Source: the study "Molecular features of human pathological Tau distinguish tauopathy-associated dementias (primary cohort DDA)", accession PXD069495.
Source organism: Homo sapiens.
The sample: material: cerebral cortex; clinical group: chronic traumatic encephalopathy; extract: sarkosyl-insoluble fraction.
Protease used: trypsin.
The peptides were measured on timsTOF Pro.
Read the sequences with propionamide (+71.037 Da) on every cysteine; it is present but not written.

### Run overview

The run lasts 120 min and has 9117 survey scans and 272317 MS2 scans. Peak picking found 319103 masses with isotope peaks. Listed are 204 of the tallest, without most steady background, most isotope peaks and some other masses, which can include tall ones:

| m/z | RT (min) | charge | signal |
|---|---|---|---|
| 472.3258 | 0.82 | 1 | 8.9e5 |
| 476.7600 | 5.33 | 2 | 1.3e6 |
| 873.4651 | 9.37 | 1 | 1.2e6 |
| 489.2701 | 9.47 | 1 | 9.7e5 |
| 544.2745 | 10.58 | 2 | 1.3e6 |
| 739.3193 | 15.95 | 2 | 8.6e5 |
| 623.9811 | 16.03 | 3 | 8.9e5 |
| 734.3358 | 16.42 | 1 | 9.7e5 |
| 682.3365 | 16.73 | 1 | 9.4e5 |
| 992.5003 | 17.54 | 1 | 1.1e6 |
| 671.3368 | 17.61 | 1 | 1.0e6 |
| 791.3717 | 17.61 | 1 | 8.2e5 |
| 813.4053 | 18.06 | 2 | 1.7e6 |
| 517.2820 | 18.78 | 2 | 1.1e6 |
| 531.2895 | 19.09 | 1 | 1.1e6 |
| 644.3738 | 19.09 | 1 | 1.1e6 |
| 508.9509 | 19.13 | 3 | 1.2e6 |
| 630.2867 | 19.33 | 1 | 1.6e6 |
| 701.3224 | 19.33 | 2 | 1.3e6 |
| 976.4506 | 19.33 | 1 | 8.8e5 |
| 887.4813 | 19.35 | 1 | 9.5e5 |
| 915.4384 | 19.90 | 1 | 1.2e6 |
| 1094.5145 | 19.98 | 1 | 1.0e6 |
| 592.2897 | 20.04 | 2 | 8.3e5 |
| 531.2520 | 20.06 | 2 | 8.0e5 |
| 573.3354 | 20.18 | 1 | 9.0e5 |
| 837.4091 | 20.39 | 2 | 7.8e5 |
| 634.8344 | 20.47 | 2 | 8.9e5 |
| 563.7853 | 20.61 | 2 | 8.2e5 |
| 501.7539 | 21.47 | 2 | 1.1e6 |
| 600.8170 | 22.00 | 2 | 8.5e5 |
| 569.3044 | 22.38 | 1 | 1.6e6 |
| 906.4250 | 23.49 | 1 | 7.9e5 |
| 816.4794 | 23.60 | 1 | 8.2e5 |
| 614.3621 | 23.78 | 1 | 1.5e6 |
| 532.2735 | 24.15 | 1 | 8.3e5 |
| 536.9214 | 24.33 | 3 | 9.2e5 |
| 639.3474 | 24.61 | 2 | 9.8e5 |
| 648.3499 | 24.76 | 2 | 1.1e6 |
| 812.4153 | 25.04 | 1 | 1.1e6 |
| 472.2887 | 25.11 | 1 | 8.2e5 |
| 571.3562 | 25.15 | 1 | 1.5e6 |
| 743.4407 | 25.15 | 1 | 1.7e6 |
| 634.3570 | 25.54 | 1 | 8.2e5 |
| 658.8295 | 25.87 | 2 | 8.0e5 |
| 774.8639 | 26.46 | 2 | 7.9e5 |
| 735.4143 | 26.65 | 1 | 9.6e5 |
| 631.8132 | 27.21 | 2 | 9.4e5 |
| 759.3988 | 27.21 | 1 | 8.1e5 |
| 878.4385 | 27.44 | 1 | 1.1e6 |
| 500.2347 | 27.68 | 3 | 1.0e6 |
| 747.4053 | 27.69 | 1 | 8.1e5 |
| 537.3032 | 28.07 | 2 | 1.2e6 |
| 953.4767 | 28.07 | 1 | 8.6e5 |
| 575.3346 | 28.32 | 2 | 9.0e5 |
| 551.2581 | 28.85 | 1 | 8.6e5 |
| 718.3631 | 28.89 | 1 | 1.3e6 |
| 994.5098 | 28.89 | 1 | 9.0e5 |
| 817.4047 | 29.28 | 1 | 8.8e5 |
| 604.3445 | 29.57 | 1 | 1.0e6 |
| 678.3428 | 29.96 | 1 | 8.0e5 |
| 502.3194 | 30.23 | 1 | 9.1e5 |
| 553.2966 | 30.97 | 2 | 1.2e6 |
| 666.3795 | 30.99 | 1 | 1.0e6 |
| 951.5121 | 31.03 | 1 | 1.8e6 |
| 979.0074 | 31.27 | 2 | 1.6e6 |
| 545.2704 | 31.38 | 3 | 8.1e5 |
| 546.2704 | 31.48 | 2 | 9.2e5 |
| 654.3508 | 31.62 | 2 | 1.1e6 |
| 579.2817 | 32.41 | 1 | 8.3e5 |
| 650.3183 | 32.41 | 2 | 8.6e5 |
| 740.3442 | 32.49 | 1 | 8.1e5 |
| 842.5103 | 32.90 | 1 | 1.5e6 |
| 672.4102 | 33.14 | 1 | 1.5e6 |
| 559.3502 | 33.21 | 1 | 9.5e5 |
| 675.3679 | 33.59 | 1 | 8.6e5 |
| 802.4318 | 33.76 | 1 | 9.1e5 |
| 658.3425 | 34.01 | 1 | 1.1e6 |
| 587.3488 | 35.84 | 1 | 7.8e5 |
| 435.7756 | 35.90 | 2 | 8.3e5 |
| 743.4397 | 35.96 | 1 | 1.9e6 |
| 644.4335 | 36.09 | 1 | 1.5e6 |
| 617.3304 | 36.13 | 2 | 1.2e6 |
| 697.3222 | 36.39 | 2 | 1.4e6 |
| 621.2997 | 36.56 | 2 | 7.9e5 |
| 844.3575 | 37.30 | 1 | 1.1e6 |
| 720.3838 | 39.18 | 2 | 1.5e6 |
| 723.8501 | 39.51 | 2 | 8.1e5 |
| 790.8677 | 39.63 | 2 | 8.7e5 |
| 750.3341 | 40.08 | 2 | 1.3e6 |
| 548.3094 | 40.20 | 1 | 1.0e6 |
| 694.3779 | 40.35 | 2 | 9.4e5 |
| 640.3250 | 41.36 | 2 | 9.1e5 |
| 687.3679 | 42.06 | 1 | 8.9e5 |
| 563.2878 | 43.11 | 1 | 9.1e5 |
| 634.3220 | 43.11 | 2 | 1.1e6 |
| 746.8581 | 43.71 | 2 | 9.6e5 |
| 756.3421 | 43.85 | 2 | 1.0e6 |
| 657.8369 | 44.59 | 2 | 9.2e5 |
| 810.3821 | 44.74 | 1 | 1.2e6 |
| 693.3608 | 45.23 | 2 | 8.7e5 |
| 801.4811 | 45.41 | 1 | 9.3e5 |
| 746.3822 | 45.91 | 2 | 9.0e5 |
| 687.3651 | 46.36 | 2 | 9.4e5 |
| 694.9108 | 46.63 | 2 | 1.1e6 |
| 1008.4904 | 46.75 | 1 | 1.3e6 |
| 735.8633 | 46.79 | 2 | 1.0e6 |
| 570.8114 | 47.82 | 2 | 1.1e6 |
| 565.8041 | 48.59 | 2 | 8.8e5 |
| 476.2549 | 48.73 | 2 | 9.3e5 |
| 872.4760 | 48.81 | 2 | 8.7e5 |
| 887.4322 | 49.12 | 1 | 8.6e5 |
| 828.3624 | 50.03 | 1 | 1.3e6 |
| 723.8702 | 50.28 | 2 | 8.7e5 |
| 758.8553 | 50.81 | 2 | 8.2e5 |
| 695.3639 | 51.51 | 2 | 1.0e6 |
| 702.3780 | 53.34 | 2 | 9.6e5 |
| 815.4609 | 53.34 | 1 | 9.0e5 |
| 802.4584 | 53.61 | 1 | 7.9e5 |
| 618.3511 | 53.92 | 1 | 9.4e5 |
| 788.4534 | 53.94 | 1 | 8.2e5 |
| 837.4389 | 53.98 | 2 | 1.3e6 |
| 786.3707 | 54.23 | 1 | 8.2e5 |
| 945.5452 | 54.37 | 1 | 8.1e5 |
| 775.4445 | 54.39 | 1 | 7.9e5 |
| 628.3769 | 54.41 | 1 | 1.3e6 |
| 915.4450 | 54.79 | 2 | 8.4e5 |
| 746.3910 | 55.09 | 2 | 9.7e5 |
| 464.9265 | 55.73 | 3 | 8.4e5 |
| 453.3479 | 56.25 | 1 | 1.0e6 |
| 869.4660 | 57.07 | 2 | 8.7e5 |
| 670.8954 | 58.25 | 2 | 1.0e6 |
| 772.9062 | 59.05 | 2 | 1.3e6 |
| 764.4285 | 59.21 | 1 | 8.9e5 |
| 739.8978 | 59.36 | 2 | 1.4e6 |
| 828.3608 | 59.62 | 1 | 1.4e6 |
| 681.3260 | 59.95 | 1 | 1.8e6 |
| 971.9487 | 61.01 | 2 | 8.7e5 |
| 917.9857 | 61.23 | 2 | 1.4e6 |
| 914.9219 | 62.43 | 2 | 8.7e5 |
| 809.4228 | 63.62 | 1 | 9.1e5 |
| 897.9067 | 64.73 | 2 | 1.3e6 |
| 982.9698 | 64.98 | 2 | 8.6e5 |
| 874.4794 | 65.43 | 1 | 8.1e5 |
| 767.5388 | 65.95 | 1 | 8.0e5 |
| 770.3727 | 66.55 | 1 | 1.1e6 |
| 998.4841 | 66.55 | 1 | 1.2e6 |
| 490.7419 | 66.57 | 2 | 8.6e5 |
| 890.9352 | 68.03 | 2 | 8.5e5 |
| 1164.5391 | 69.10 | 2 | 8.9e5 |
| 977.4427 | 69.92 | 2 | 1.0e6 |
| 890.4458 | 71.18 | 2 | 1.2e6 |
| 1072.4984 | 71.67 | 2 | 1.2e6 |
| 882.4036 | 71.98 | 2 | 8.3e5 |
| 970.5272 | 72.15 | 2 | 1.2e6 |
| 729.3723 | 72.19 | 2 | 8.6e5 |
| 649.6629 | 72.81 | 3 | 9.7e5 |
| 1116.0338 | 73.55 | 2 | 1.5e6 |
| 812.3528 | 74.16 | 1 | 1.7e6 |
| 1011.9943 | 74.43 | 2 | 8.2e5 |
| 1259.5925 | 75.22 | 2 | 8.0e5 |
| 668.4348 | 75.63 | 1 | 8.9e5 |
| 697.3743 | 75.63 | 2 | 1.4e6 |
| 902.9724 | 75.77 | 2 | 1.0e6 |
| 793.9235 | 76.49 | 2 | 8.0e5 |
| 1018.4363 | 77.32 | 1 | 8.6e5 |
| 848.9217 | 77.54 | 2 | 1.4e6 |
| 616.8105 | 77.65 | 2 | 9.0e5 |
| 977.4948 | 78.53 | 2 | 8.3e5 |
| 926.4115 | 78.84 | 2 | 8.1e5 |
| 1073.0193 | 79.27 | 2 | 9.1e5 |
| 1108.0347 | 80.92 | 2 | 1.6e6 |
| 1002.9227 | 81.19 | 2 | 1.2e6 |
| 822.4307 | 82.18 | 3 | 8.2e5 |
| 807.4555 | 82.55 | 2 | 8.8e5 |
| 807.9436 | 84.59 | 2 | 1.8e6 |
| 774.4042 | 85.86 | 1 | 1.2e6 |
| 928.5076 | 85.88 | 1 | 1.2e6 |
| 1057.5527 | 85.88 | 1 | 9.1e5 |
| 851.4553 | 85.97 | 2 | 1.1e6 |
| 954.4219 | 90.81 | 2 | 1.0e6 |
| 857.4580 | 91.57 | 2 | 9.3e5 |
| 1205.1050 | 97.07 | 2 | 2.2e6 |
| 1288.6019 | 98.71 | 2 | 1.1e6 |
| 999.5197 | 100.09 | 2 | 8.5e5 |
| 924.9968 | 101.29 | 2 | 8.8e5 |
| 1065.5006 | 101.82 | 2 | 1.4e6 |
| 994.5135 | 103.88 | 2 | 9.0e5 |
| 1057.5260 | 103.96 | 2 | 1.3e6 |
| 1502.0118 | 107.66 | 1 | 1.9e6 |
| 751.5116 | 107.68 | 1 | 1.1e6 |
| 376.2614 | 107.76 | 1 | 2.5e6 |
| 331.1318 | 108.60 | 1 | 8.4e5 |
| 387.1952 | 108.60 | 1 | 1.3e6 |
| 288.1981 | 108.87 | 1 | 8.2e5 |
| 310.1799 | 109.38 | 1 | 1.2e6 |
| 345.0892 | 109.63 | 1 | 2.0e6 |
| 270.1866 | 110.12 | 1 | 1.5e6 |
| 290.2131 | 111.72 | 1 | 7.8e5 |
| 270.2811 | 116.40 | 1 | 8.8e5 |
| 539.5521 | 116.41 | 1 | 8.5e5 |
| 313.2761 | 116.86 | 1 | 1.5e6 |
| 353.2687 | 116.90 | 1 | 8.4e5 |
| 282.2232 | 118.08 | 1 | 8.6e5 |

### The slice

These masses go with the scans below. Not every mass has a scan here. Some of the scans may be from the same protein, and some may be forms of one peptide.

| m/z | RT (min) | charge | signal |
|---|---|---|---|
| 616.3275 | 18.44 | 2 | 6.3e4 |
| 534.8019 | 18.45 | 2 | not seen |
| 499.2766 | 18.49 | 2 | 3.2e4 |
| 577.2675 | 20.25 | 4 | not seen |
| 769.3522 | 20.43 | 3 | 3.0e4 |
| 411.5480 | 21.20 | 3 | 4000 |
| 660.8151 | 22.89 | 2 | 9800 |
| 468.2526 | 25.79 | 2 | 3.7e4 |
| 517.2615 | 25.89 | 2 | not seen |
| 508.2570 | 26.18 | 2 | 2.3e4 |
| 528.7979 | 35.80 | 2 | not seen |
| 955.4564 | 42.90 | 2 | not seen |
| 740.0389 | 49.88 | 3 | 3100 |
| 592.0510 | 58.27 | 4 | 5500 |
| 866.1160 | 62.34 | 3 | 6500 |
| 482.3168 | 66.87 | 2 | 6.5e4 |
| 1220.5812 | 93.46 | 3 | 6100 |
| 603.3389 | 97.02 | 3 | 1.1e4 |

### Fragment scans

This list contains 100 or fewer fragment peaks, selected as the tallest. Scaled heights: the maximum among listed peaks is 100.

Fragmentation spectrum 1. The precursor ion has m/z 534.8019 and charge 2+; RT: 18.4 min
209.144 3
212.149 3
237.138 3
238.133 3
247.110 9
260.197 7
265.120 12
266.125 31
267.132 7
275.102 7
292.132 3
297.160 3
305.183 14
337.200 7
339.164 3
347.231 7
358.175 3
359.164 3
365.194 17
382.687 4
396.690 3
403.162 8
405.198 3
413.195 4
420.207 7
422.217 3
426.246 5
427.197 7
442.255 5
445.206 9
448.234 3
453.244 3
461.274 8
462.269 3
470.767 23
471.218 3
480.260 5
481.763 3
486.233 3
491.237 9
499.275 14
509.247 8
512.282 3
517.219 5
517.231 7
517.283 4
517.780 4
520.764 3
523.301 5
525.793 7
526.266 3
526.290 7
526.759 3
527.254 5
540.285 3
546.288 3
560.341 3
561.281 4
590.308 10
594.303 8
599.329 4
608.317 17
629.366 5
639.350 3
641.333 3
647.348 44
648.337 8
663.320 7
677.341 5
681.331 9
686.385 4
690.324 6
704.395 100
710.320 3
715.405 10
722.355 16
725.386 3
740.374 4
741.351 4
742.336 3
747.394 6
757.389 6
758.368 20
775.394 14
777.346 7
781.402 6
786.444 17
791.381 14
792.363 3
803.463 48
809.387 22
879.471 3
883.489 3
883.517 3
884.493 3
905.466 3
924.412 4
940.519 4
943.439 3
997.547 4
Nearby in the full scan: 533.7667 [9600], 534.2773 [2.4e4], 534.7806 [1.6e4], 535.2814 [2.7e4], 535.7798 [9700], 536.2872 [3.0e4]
Likeliest peptide: AGHVGSVNSIK (good, 90%)
Protein: WD repeat-containing protein 37 (WDR37, Q9Y2I8)
Assignments:
a3	238.133
y2	260.197
b3	266.125
a4	337.200
y3	347.231
internal-GSVN	358.175
b4	365.194
b9-NH3²⁺	396.690
b9²⁺	405.198
b5	422.217
y4	461.274
y9²⁺	470.767
b6-H2O	491.237
y10²⁺	499.275
b6	509.247
precursor-H2O²⁺	525.793
precursor-H2O²⁺ iso1	526.290
y5	560.341
b7-H2O	590.308
b7	608.317
y6-H2O	629.366
y7-H2O	686.385
y7	704.395
b8	722.355
a9	781.402
y8-NH3	786.444
b9-H2O	791.381
b9-NH3	792.363
y8	803.463
b9	809.387
y9	940.519
y10	997.547

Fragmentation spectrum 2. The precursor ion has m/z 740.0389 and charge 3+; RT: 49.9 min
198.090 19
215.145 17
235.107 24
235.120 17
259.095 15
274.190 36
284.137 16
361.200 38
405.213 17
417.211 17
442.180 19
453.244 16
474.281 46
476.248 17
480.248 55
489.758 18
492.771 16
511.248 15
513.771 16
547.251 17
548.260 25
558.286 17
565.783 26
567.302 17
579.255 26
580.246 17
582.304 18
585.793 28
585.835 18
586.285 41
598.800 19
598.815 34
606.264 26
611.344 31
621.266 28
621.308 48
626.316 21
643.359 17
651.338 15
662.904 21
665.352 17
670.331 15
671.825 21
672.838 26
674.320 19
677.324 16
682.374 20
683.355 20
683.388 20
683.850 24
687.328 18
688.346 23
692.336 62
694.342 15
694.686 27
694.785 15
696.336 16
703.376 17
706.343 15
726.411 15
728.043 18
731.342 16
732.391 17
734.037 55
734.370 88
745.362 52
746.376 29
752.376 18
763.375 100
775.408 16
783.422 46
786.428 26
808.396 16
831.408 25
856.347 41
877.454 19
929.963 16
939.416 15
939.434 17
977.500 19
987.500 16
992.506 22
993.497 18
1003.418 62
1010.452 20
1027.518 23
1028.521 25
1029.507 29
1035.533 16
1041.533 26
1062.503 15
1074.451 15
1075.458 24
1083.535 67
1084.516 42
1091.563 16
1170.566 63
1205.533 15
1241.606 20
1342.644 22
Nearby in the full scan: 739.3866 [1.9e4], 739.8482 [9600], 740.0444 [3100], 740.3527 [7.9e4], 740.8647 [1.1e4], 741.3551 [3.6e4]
Likeliest peptide: HPSEQLALTASGDQTAHIWR (firm, 99%)
Protein: WD repeat-containing protein 37 (WDR37, Q9Y2I8)
Assignments:
b2	235.120
y2	361.200
y3	474.281
b9-H2O²⁺	480.248
b5	579.255
y10²⁺	585.793
y4	611.344
y11²⁺	621.308
internal-PSEQLA	626.316
y5-NH3	665.352
y12²⁺	671.825
b6-H2O	674.320
y5	682.374
b6	692.336
precursor-H2O³⁺	734.037
precursor-NH3³⁺	734.370
b7-H2O	745.362
b7	763.375
y6	783.422
b9	977.500
y18²⁺	992.506
y9	1083.535
y10	1170.566
y11	1241.606
y12	1342.644

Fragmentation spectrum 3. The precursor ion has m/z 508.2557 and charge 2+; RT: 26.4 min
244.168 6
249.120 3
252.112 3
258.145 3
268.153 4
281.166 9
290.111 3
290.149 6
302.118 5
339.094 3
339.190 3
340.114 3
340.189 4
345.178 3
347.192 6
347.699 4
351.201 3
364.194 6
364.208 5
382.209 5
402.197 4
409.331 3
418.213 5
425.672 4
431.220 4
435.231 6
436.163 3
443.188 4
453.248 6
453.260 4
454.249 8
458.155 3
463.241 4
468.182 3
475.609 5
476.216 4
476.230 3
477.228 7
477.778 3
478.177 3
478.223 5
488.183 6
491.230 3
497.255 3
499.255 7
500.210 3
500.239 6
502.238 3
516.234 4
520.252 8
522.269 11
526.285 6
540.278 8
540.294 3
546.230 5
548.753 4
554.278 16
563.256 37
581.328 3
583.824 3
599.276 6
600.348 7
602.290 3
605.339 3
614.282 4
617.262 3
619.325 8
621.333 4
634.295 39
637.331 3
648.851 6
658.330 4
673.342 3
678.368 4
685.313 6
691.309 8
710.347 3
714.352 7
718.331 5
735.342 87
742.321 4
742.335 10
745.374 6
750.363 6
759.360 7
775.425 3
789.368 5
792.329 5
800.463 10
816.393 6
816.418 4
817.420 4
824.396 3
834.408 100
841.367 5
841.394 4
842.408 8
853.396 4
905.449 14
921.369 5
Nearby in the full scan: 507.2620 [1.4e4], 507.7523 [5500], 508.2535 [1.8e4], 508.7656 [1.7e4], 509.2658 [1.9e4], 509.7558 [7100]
Likeliest peptide: not identified

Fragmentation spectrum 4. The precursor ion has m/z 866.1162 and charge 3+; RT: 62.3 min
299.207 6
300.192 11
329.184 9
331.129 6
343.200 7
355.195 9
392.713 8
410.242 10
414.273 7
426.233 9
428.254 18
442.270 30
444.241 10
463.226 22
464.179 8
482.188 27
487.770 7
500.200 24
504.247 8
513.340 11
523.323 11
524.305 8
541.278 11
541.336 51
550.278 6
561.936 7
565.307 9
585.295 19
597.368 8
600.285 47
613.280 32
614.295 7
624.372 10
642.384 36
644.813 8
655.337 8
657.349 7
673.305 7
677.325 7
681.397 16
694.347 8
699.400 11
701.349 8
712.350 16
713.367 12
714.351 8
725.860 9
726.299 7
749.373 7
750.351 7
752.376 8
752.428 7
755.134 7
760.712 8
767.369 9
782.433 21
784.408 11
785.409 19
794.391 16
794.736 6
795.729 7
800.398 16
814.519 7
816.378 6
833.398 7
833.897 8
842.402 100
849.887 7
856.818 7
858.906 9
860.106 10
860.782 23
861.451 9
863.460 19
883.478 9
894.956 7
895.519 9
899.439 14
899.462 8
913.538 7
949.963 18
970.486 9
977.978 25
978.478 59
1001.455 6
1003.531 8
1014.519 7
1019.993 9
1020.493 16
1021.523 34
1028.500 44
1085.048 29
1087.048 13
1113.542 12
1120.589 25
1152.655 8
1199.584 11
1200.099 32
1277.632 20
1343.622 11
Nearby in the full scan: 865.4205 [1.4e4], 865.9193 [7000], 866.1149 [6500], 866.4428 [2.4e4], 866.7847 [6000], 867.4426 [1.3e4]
Likeliest peptide: VVTQLTGTLPSGVTEDDVAIHSNSR (firm, 99%)
Protein: BCAS3 microtubule associated cell migration factor (BCAS3, Q9H6U6)
Assignments:
b3	300.192
internal-VTQ	329.184
internal-TQL	343.200
y7²⁺	392.713
b4-H2O	410.242
b4	428.254
internal-VTQL	442.270
y4	463.226
a5	513.340
b5-H2O	523.323
b5-NH3	524.305
b5	541.336
y5	600.285
y11-NH3²⁺	613.280
b6-H2O	624.372
b6	642.384
b7-H2O	681.397
b7	699.400
y6	713.367
y14²⁺	750.351
y7-NH3	767.369
b8-H2O	782.433
y7	784.408
y16-H2O²⁺	833.398
y16-NH3²⁺	833.897
y16²⁺	842.402
precursor-H2O³⁺	860.106
y8	883.478
b9-H2O	895.519
b9	913.538
y19²⁺	977.978
y20-NH3²⁺	1019.993
y20-NH3²⁺ iso1	1020.493
y20²⁺	1028.500
y21²⁺	1085.048
y10	1113.542
y23²⁺	1199.584
y12	1343.622

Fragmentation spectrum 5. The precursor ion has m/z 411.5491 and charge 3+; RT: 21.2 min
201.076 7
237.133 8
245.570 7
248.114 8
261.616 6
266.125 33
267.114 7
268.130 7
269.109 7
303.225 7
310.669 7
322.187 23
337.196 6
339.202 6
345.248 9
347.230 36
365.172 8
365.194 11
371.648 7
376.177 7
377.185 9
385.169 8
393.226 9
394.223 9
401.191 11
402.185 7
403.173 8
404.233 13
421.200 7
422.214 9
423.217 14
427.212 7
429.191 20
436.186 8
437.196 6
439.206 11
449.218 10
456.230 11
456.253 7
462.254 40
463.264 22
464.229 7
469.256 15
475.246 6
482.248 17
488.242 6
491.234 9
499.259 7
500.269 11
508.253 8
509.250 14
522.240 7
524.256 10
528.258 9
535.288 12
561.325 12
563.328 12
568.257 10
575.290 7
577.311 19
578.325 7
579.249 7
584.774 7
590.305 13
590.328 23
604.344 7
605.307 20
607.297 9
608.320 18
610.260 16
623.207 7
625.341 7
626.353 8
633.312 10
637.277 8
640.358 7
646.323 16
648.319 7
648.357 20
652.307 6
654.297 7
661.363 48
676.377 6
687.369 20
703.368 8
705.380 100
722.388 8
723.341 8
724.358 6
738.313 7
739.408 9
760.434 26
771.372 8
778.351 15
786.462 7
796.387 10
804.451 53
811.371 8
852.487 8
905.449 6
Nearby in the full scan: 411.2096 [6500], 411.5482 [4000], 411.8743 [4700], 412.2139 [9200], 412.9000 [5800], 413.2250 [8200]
Likeliest peptide: YAGHVGSVN[Deamidated]SIK (firm, 99%)
Protein: WD repeat-containing protein 37 (WDR37, Q9Y2I8)
Assignments:
internal-AGH	266.125
y3	347.230
internal-AGHV	365.194
b8-H2O²⁺	377.185
a4	401.191
b4	429.191
y4	462.254
b5	528.258
y11²⁺	535.288
y5	561.325
y6	648.357
b7-H2O	654.297
y7-H2O	687.369
y7	705.380
b8	771.372
y8	804.451

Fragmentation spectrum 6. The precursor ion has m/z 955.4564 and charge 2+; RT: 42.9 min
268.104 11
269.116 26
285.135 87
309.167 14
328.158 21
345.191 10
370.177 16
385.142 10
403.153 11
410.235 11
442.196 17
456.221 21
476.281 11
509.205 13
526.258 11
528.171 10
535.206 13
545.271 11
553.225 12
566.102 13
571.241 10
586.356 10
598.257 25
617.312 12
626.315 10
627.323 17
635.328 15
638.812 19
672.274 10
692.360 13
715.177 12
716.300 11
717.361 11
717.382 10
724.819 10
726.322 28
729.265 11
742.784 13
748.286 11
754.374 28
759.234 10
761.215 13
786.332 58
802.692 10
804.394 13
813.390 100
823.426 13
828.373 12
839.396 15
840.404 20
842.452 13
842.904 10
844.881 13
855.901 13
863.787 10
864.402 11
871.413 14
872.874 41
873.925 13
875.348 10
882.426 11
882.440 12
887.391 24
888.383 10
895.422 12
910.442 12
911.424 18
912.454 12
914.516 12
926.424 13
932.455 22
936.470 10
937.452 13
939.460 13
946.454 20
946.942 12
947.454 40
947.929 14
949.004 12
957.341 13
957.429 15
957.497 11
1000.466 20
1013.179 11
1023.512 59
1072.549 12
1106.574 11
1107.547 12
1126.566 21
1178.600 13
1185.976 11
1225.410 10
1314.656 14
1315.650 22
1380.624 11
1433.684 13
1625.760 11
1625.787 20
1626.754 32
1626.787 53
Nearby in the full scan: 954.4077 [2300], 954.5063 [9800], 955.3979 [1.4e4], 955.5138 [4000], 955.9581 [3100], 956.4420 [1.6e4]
Likeliest peptide: FHPSEQLALTASGDQTAH (firm, 99%)
Protein: WD repeat-containing protein 37 (WDR37, Q9Y2I8)
Assignments:
b2	285.135
y3	328.158
y4	456.221
y5	571.241
b5	598.257
internal-PSEQLA	626.315
b6	726.322
y8	786.332
y16-H2O²⁺	804.394
y16²⁺	813.390
b7	839.396
a8	882.440
y9	887.391
b8	910.442
precursor-H2O²⁺	946.454
precursor-NH3²⁺	946.942
y10	1000.466
b9	1023.512
b10-H2O	1106.574
b10-NH3	1107.547
b11-NH3	1178.600
y16	1625.787

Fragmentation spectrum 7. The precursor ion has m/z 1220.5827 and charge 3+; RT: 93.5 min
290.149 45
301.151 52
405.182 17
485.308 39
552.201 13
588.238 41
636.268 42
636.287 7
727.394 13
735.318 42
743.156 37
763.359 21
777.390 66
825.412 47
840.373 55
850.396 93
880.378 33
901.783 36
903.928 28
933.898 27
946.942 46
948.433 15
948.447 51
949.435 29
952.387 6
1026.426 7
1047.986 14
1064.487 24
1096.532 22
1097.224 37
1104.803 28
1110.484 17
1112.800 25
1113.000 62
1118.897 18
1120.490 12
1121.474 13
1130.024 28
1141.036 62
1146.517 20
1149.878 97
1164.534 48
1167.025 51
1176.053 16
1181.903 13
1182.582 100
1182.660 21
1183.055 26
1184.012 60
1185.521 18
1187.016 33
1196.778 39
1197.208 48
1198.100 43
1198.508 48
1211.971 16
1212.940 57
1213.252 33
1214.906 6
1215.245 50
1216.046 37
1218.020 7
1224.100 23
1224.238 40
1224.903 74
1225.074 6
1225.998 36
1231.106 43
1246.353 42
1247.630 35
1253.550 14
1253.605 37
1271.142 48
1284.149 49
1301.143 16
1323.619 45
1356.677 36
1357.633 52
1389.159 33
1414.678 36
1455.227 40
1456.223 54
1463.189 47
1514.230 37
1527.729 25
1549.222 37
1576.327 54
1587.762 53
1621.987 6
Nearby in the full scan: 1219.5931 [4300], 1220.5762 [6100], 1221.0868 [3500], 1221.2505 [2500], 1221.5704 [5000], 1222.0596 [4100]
Likeliest peptide: DPSIHSVNVFQGHTDTVTSAVFTVGDNVVSGSDDR (tentative, 60%)
Protein: WD repeat-containing protein 37 (WDR37, Q9Y2I8), if the peptide is right
Assignments:
y2	290.149
y6	636.268
y7	735.318
b8	850.396
y9	948.433
b10	1096.532
y22-NH3²⁺	1113.000
y11	1120.490
y33³⁺	1149.878
precursor-NH3³⁺	1214.906
b28²⁺	1463.189

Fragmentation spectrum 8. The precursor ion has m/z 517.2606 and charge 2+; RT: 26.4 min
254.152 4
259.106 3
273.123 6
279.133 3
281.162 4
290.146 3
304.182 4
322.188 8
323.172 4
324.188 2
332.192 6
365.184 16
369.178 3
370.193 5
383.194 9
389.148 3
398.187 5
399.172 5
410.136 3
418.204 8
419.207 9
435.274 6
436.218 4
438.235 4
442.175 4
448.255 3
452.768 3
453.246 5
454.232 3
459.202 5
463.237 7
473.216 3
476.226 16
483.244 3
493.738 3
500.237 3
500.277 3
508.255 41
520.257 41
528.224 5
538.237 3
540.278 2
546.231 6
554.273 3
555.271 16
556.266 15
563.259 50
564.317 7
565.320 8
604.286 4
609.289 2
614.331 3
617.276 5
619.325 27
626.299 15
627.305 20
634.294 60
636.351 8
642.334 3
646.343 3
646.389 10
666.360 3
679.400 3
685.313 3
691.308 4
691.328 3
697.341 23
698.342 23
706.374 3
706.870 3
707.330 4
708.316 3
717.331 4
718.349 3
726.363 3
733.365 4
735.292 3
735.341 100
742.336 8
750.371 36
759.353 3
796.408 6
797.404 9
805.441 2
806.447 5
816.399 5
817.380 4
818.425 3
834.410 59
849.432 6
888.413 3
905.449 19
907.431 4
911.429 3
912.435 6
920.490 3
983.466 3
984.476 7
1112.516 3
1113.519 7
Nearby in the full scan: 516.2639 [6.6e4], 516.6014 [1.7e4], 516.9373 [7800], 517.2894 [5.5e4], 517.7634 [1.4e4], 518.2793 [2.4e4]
Likeliest peptide: QAVTASWDR (firm, 99%)
Protein: WD repeat-containing protein 37 (WDR37, Q9Y2I8)
Assignments:
y2-NH3	273.123
b3-H2O	281.162
y2	290.146
b4-NH3	383.194
internal-SWD	389.148
b5-H2O	453.246
b5-NH3	454.232
y3-NH3	459.202
y3	476.226
precursor-H2O²⁺	508.255
b6-H2O	540.278
y4-NH3	546.231
y4	563.259
y5	634.294
y6-H2O	717.331
b7-H2O	726.363
y6	735.341
y7-H2O	816.399
y7-NH3	817.380
y7	834.410
y8-NH3	888.413
y8	905.449
Likely co-fragmented peptide: HALLEADVAAHQDR (3+), giving b3 322.188, y3 418.204, b4 435.274, b5 564.317, y5 626.299, y6 697.341, y7 796.408, y8 911.429, b9 920.490

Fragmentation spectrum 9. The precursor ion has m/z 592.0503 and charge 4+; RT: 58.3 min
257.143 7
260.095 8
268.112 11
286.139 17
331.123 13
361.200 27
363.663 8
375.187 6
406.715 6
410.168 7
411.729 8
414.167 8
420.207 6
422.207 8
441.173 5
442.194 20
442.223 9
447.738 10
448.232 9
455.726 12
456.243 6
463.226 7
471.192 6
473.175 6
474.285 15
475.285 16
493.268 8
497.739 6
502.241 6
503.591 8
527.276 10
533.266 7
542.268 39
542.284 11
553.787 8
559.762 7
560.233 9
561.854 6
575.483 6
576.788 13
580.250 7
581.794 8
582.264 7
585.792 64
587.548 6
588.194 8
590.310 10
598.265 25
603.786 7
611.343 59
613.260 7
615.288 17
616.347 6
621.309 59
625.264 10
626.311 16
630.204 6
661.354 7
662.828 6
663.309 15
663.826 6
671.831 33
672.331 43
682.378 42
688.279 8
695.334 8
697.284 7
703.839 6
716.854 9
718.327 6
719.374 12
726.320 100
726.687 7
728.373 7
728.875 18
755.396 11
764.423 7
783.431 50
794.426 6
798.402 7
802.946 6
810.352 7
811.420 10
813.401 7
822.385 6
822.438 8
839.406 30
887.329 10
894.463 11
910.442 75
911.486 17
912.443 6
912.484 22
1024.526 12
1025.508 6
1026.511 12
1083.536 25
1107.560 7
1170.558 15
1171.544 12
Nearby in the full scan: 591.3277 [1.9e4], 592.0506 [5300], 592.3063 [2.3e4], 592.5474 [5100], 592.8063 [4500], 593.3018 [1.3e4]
Compared with scan 2, this peptide measures about 147.08 Da heavier. Recurring here: scan 2's y4, y5, y6, y9, y10, y10²⁺, y11²⁺ and y12²⁺. Moved by the same mass: that scan's b5 to 726.320 (b6 here), b6 to 839.406 (b7 here), b7 to 910.442 (b8 here).
Likeliest peptide: FHPSEQLALTASGDQTAHIWR (firm, 99%)
Protein: WD repeat-containing protein 37 (WDR37, Q9Y2I8)
Assignments:
a2	257.143
internal-ASGD	331.123
y2	361.200
b6²⁺	363.663
b7²⁺	420.207
internal-PSEQ	442.194
y7-NH3²⁺	447.738
b8²⁺	455.726
y7²⁺	456.243
y3	474.285
y9-H2O²⁺	533.266
y9²⁺	542.268
b10-H2O²⁺	553.787
y10-H2O²⁺	576.788
b5-H2O	580.250
y10²⁺	585.792
precursor-H2O⁴⁺	587.548
b5	598.265
y4	611.343
y11²⁺	621.309
y12-H2O²⁺	662.828
y12-NH3²⁺	663.309
y12²⁺	671.831
y12²⁺ iso1	672.331
y5	682.378
y13-H2O²⁺	719.374
b6	726.320
y13²⁺	728.373
y6	783.431
y15-H2O²⁺	811.420
b7-NH3	822.385
b7	839.406
y7-NH3	894.463
b8	910.442
y7	911.486
y8	1026.511
y9	1083.536
b10-NH3	1107.560
y10	1170.558

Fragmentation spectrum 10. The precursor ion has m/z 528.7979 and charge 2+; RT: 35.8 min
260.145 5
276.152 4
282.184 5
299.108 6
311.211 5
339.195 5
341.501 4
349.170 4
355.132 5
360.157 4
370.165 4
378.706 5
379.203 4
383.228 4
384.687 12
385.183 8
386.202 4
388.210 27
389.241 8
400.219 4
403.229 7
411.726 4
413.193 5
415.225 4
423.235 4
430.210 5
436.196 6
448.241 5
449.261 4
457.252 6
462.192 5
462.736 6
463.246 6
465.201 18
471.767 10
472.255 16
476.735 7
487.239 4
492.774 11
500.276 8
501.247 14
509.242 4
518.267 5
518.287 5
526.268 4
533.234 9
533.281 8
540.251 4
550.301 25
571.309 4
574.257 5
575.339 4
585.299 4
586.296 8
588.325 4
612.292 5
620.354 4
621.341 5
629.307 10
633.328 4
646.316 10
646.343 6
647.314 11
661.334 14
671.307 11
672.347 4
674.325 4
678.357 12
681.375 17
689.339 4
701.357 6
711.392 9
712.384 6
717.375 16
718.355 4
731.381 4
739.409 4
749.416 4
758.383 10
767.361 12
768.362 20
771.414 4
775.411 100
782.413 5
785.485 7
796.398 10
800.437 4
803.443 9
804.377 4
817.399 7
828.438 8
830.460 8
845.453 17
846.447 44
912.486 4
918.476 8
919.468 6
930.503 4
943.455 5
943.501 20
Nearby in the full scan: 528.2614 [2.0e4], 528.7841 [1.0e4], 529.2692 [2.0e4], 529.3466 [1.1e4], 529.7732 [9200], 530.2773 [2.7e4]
Likeliest peptide: LPAPQFGAQK (firm, 99%)
Protein: BCAS3 microtubule associated cell migration factor (BCAS3, Q9H6U6)
Assignments:
b3	282.184
y4-NH3	386.202
y7²⁺	388.210
y4	403.229
internal-PQFG	430.210
y9²⁺	472.255
internal-PQFGA	501.247
y5	550.301
internal-PQFGAQ	629.307
y6-NH3	661.334
y6	678.357
b7	711.392
y7-NH3	758.383
y7	775.411
b8	782.413
y8	846.447
y9	943.501

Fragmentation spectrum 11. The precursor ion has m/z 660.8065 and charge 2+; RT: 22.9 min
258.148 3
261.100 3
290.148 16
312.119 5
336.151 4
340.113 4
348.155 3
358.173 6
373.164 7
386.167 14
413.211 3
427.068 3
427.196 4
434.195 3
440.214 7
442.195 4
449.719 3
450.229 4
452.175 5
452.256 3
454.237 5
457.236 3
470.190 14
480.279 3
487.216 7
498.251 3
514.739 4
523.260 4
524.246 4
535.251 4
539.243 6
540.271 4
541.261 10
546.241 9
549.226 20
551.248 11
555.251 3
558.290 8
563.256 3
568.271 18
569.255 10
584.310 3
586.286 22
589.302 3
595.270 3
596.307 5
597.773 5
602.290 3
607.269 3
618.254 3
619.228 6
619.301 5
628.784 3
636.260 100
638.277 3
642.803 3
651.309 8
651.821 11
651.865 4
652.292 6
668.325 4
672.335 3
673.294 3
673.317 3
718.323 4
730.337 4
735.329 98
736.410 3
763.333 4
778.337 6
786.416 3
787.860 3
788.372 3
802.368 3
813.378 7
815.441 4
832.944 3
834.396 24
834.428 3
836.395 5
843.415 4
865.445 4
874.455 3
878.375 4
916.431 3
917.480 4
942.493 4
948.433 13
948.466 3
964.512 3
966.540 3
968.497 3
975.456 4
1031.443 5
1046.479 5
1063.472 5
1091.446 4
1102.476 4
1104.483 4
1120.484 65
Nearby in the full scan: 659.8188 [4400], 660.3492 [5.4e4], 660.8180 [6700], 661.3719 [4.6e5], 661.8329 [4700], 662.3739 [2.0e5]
Likeliest peptide: TVGDNVVSGSDDR (firm, 99%)
Protein: WD repeat-containing protein 37 (WDR37, Q9Y2I8)
Assignments:
b3	258.148
y2	290.148
b4	373.164
internal-VGDN	386.167
b5-NH3	470.190
b5	487.216
y5	549.226
a6	558.290
b6-H2O	568.271
b6-NH3	569.255
b6	586.286
y6-H2O	618.254
y6-NH3	619.228
y6	636.260
precursor-NH3²⁺	652.292
b7-NH3	668.325
y7	735.329
y8	834.396
b10	916.431
y9	948.433
y10	1063.472
y11-H2O	1102.476
y11	1120.484

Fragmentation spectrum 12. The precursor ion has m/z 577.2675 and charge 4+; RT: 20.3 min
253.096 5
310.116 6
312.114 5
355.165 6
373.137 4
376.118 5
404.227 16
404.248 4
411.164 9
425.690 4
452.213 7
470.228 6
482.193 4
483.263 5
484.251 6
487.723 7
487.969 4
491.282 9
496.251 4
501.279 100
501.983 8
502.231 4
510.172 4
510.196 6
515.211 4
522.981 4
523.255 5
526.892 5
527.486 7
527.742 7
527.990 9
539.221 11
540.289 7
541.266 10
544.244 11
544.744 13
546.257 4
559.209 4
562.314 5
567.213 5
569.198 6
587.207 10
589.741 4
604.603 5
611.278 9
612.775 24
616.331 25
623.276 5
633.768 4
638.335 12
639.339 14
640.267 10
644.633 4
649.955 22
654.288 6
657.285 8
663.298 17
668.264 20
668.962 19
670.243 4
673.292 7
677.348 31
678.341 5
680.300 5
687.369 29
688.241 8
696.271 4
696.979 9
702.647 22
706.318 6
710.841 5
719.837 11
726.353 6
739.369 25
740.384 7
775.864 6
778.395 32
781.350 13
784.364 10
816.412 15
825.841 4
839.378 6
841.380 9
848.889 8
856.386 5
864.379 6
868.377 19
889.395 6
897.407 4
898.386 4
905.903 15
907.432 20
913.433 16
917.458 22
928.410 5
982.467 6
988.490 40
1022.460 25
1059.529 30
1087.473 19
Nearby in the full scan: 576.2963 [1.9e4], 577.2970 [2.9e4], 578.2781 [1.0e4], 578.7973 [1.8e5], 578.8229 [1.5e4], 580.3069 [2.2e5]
Likeliest peptide: SLTGHDQELTHCCTHPTQR (firm, 99%)
Protein: WD repeat-containing protein 37 (WDR37, Q9Y2I8)
Assignments:
internal-GHD	310.116
internal-DQE	373.137
y3	404.227
internal-TGHD	411.164
b8-H2O²⁺	425.690
y4-H2O	483.263
y4-NH3	484.251
b5	496.251
y4	501.279
internal-HDQE	510.196
y8²⁺	544.244
y8²⁺ iso1	544.744
internal-THCC	587.207
b6	611.278
y9²⁺	612.775
y5	638.335
y15³⁺	649.955
y10-H2O²⁺	654.288
y10²⁺	663.298
y16³⁺	668.962
y17³⁺	702.647
y11-H2O²⁺	710.841
y11²⁺	719.837
y12²⁺	784.364
b14-H2O²⁺	825.841
y13-H2O²⁺	839.378
b8	868.377
y14²⁺	905.903
y7	913.433
y8	1087.473

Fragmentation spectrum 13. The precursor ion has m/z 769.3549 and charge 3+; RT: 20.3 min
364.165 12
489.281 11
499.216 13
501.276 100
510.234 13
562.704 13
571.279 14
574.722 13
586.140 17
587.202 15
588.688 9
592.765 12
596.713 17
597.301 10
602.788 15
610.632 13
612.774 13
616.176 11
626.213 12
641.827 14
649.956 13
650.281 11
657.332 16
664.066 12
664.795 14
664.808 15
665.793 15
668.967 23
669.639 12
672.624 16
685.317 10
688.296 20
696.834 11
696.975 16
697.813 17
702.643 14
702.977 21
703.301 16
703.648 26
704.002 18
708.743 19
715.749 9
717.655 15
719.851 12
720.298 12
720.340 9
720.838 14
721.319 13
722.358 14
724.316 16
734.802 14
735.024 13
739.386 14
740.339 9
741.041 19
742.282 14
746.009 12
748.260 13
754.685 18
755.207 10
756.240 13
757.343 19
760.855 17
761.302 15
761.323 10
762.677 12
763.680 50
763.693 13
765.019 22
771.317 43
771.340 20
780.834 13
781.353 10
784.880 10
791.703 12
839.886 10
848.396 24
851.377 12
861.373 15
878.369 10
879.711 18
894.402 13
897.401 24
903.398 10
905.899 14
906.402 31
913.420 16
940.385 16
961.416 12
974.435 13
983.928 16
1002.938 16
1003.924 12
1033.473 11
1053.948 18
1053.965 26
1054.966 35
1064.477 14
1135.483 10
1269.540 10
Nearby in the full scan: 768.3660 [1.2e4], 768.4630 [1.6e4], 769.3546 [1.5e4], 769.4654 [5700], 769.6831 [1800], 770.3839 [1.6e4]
The same neutral mass as scan 12, at another charge and at about the same time. The peaks in common include scan 12's y4, y7, y9²⁺, y11²⁺, y14²⁺ and y16³⁺.
Likeliest peptide: SLTGHDQELTHCCTHPTQR (firm, 99%)
Protein: WD repeat-containing protein 37 (WDR37, Q9Y2I8)
Assignments:
y4	501.276
y9²⁺	612.774
y16³⁺	668.967
b12-H2O²⁺	688.296
y11²⁺	719.851
b7-H2O	721.319
y6-NH3	722.358
y6	739.386
y18³⁺	740.339
precursor-NH3³⁺	763.680
y13-NH3²⁺	839.886
y13²⁺	848.396
y14-NH3²⁺	897.401
b15²⁺	903.398
y14²⁺	905.899
y7	913.420
y15²⁺	974.435
y16²⁺	1002.938

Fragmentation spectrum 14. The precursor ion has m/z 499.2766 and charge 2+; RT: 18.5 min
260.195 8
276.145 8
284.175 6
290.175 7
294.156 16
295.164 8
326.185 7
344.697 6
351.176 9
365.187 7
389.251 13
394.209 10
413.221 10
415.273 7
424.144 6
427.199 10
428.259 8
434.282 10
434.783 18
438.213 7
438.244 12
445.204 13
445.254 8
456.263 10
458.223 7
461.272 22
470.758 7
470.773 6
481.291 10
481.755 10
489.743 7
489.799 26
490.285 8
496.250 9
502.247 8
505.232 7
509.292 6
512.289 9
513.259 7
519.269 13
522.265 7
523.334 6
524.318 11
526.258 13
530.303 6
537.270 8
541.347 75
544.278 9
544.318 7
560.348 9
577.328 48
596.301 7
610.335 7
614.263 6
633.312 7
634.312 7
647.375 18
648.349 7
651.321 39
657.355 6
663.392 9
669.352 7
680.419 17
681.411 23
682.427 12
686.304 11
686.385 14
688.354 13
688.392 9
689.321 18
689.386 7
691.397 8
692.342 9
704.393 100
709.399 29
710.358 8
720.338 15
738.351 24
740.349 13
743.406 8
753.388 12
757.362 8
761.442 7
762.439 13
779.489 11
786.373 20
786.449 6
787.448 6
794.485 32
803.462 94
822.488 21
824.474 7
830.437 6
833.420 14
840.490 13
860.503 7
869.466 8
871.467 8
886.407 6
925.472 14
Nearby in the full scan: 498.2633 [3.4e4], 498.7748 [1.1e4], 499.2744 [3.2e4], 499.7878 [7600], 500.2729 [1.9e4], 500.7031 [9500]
Against scan 1, this peptide measures about 71.05 Da lighter. Recurring here: that scan's y2, y4, y5, y7, y8 and y9²⁺. Moved by the same mass: that scan's b5 to 351.176 (b4 here), b7 to 537.270 (b6 here), b9 to 738.351 (b8 here).
Likeliest peptide: GHVGSVNSIK (firm, 99%)
Protein: WD repeat-containing protein 37 (WDR37, Q9Y2I8)
Assignments:
y2	260.195
b3-H2O	276.145
b3	294.156
b4	351.176
b5	438.213
y4	461.272
y9²⁺	470.758
b6-H2O	519.269
b6	537.270
y5	560.348
b7-H2O	633.312
y6	647.375
b7	651.321
y7-H2O	686.385
y7	704.393
a8	710.358
b8-H2O	720.338
b8	738.351
y8	803.462
b9-H2O	833.420

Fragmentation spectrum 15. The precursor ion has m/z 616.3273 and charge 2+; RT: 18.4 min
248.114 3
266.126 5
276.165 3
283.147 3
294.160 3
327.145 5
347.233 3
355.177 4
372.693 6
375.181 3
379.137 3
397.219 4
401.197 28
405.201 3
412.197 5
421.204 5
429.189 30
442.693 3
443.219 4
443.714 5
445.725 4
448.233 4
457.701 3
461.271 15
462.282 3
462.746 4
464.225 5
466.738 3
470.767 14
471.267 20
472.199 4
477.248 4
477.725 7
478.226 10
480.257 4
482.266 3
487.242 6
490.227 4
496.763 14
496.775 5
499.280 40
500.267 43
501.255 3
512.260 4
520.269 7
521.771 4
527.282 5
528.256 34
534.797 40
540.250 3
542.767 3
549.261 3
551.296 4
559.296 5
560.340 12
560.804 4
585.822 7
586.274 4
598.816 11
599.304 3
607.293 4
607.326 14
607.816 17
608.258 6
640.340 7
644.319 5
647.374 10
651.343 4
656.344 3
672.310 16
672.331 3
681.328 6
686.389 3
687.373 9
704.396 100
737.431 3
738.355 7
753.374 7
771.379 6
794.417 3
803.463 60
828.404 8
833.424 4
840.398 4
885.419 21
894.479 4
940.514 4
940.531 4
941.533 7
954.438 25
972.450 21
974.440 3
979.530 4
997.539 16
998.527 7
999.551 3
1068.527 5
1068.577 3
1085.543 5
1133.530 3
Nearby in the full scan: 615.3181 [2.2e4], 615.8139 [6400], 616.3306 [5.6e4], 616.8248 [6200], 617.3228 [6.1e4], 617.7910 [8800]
Compared with scan 5, this peptide measures about 0.99 Da lighter. Recurring here: that scan's b4, b5, b8 and y3. Moved by the same mass: that scan's y4 to 461.271, y5 to 560.340, y6 to 647.374, y7 to 704.396, y8 to 803.463.
Likeliest peptide: YAGHVGSVNSIK (firm, 99%)
Protein: WD repeat-containing protein 37 (WDR37, Q9Y2I8)
Assignments:
internal-AGH	266.126
y3	347.233
a4	401.197
b4	429.189
b9²⁺	443.219
y4	461.271
y9²⁺	470.767
b10-H2O²⁺	477.725
b10-NH3²⁺	478.226
y10²⁺	499.280
b5	528.256
y11²⁺	534.797
y5	560.340
precursor-H2O²⁺	607.326
precursor-NH3²⁺	607.816
a7	644.319
y6	647.374
b7	672.310
y7-H2O	686.389
y7-NH3	687.373
y7	704.396
b8-H2O	753.374
b8	771.379
y8	803.463
b9	885.419
y9	940.514
b10-H2O	954.438
b10	972.450
y10-H2O	979.530
y10	997.539
b11-NH3	1068.527
y11	1068.577
b11	1085.543

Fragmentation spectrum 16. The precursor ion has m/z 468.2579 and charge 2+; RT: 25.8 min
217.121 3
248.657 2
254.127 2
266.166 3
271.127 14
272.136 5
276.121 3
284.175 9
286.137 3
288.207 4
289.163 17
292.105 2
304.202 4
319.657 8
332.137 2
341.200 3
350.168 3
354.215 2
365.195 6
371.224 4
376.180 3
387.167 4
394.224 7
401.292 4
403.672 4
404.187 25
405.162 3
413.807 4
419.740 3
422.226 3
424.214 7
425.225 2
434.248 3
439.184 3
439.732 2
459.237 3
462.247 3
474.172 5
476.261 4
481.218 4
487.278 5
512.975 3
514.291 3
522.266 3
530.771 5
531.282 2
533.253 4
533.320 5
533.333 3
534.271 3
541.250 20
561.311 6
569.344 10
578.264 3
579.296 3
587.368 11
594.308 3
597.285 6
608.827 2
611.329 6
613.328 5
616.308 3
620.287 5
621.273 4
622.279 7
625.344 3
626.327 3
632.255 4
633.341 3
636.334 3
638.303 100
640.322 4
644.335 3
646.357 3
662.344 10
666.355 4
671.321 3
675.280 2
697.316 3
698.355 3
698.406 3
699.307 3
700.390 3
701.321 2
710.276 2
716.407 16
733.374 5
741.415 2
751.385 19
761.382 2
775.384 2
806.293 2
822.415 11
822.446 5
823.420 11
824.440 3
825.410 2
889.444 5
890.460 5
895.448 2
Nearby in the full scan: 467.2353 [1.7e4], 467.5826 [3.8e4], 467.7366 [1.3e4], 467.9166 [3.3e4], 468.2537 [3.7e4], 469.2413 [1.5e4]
Likeliest peptide: IALPHDNR (firm, 99%)
Protein: WD repeat-containing protein 37 (WDR37, Q9Y2I8)
Assignments:
y4²⁺	271.127
y2-NH3	272.136
y2	289.163
y5²⁺	319.657
y3-NH3	387.167
y3	404.187
y4	541.250
y5-H2O	620.287
y5-NH3	621.273
y5	638.303
y6-H2O	733.374
y6	751.385
b7	761.382
y7	822.415
y7 iso1	823.420

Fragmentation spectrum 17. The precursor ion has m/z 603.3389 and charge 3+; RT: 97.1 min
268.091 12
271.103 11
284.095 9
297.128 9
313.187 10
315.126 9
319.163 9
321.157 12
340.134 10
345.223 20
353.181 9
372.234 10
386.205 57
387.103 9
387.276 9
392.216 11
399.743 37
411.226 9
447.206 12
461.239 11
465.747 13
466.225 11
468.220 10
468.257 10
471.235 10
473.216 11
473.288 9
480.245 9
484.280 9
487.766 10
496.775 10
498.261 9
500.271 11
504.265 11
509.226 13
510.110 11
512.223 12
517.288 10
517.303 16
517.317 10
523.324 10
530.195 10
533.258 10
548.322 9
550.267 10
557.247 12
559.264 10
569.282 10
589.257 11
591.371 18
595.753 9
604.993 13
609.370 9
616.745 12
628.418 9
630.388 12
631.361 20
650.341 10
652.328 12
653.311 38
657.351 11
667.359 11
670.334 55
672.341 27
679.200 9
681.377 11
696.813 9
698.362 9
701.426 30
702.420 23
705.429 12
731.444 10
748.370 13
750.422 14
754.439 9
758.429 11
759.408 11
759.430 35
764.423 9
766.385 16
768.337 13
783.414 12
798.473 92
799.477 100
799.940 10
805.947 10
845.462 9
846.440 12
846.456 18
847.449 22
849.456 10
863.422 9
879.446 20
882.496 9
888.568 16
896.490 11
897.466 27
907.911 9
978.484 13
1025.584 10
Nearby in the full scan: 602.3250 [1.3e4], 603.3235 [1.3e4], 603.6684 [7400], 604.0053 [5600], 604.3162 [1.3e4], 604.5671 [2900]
Likeliest peptide: QAIGWNINIPALLQEK (firm, 99%)
Protein: WD repeat-containing protein 37 (WDR37, Q9Y2I8)
Assignments:
b3	313.187
b4-NH3	353.181
y3-H2O	386.205
y7²⁺	399.743
internal-IGWN	471.235
internal-LLQE	484.280
y4-NH3	500.271
y4	517.303
internal-PALLQ	523.324
y5	630.388
b6-H2O	652.328
b6-NH3	653.311
b6	670.334
y6	701.426
b7-NH3	766.385
b7	783.414
y7	798.473
b8-H2O	879.446
b8	897.466

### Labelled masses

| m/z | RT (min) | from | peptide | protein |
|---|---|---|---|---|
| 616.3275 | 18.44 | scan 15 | YAGHVGSVNSIK | WDR37 |
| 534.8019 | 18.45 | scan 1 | AGHVGSVNSIK | WDR37 |
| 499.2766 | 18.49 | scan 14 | GHVGSVNSIK | WDR37 |
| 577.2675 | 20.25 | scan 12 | SLTGHDQELTHCCTHPTQR | WDR37 |
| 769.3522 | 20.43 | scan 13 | SLTGHDQELTHCCTHPTQR | WDR37 |
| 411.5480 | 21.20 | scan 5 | YAGHVGSVN[Deamidated]SIK | WDR37 |
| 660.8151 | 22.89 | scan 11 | TVGDNVVSGSDDR | WDR37 |
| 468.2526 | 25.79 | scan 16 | IALPHDNR | WDR37 |
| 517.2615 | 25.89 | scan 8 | QAVTASWDR | WDR37 |
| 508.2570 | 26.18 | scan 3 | unlabelled | - |
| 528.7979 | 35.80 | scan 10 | LPAPQFGAQK | BCAS3 |
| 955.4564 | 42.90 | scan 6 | FHPSEQLALTASGDQTAH | WDR37 |
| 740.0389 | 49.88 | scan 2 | HPSEQLALTASGDQTAHIWR | WDR37 |
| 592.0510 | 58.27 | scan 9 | FHPSEQLALTASGDQTAHIWR | WDR37 |
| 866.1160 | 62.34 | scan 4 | VVTQLTGTLPSGVTEDDVAIHSNSR | BCAS3 |
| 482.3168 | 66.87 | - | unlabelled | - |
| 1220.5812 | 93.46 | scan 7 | DPSIHSVNVFQGHTDTVTSAVFTVGDNVVSGSDDR (uncertain) | WDR37, if the peptide is right |
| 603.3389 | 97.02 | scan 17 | QAIGWNINIPALLQEK | WDR37 |

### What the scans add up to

- Scans 1, 2, 5, 6, 8, 9, 11, 12, 13, 14, 15, 16 and 17: 11 peptides of WD repeat-containing protein 37 (WDR37, Q9Y2I8). These scans cover residues 195-227, 295-303, 318-336, 376-388, 423-430 and 479-494 of its 494 residues. Scan 7 may belong here too.
- Scans 4 and 10: 2 peptides of BCAS3 microtubule associated cell migration factor (BCAS3, Q9H6U6). These scans cover residues 129-138 and 286-310 of its 928 residues.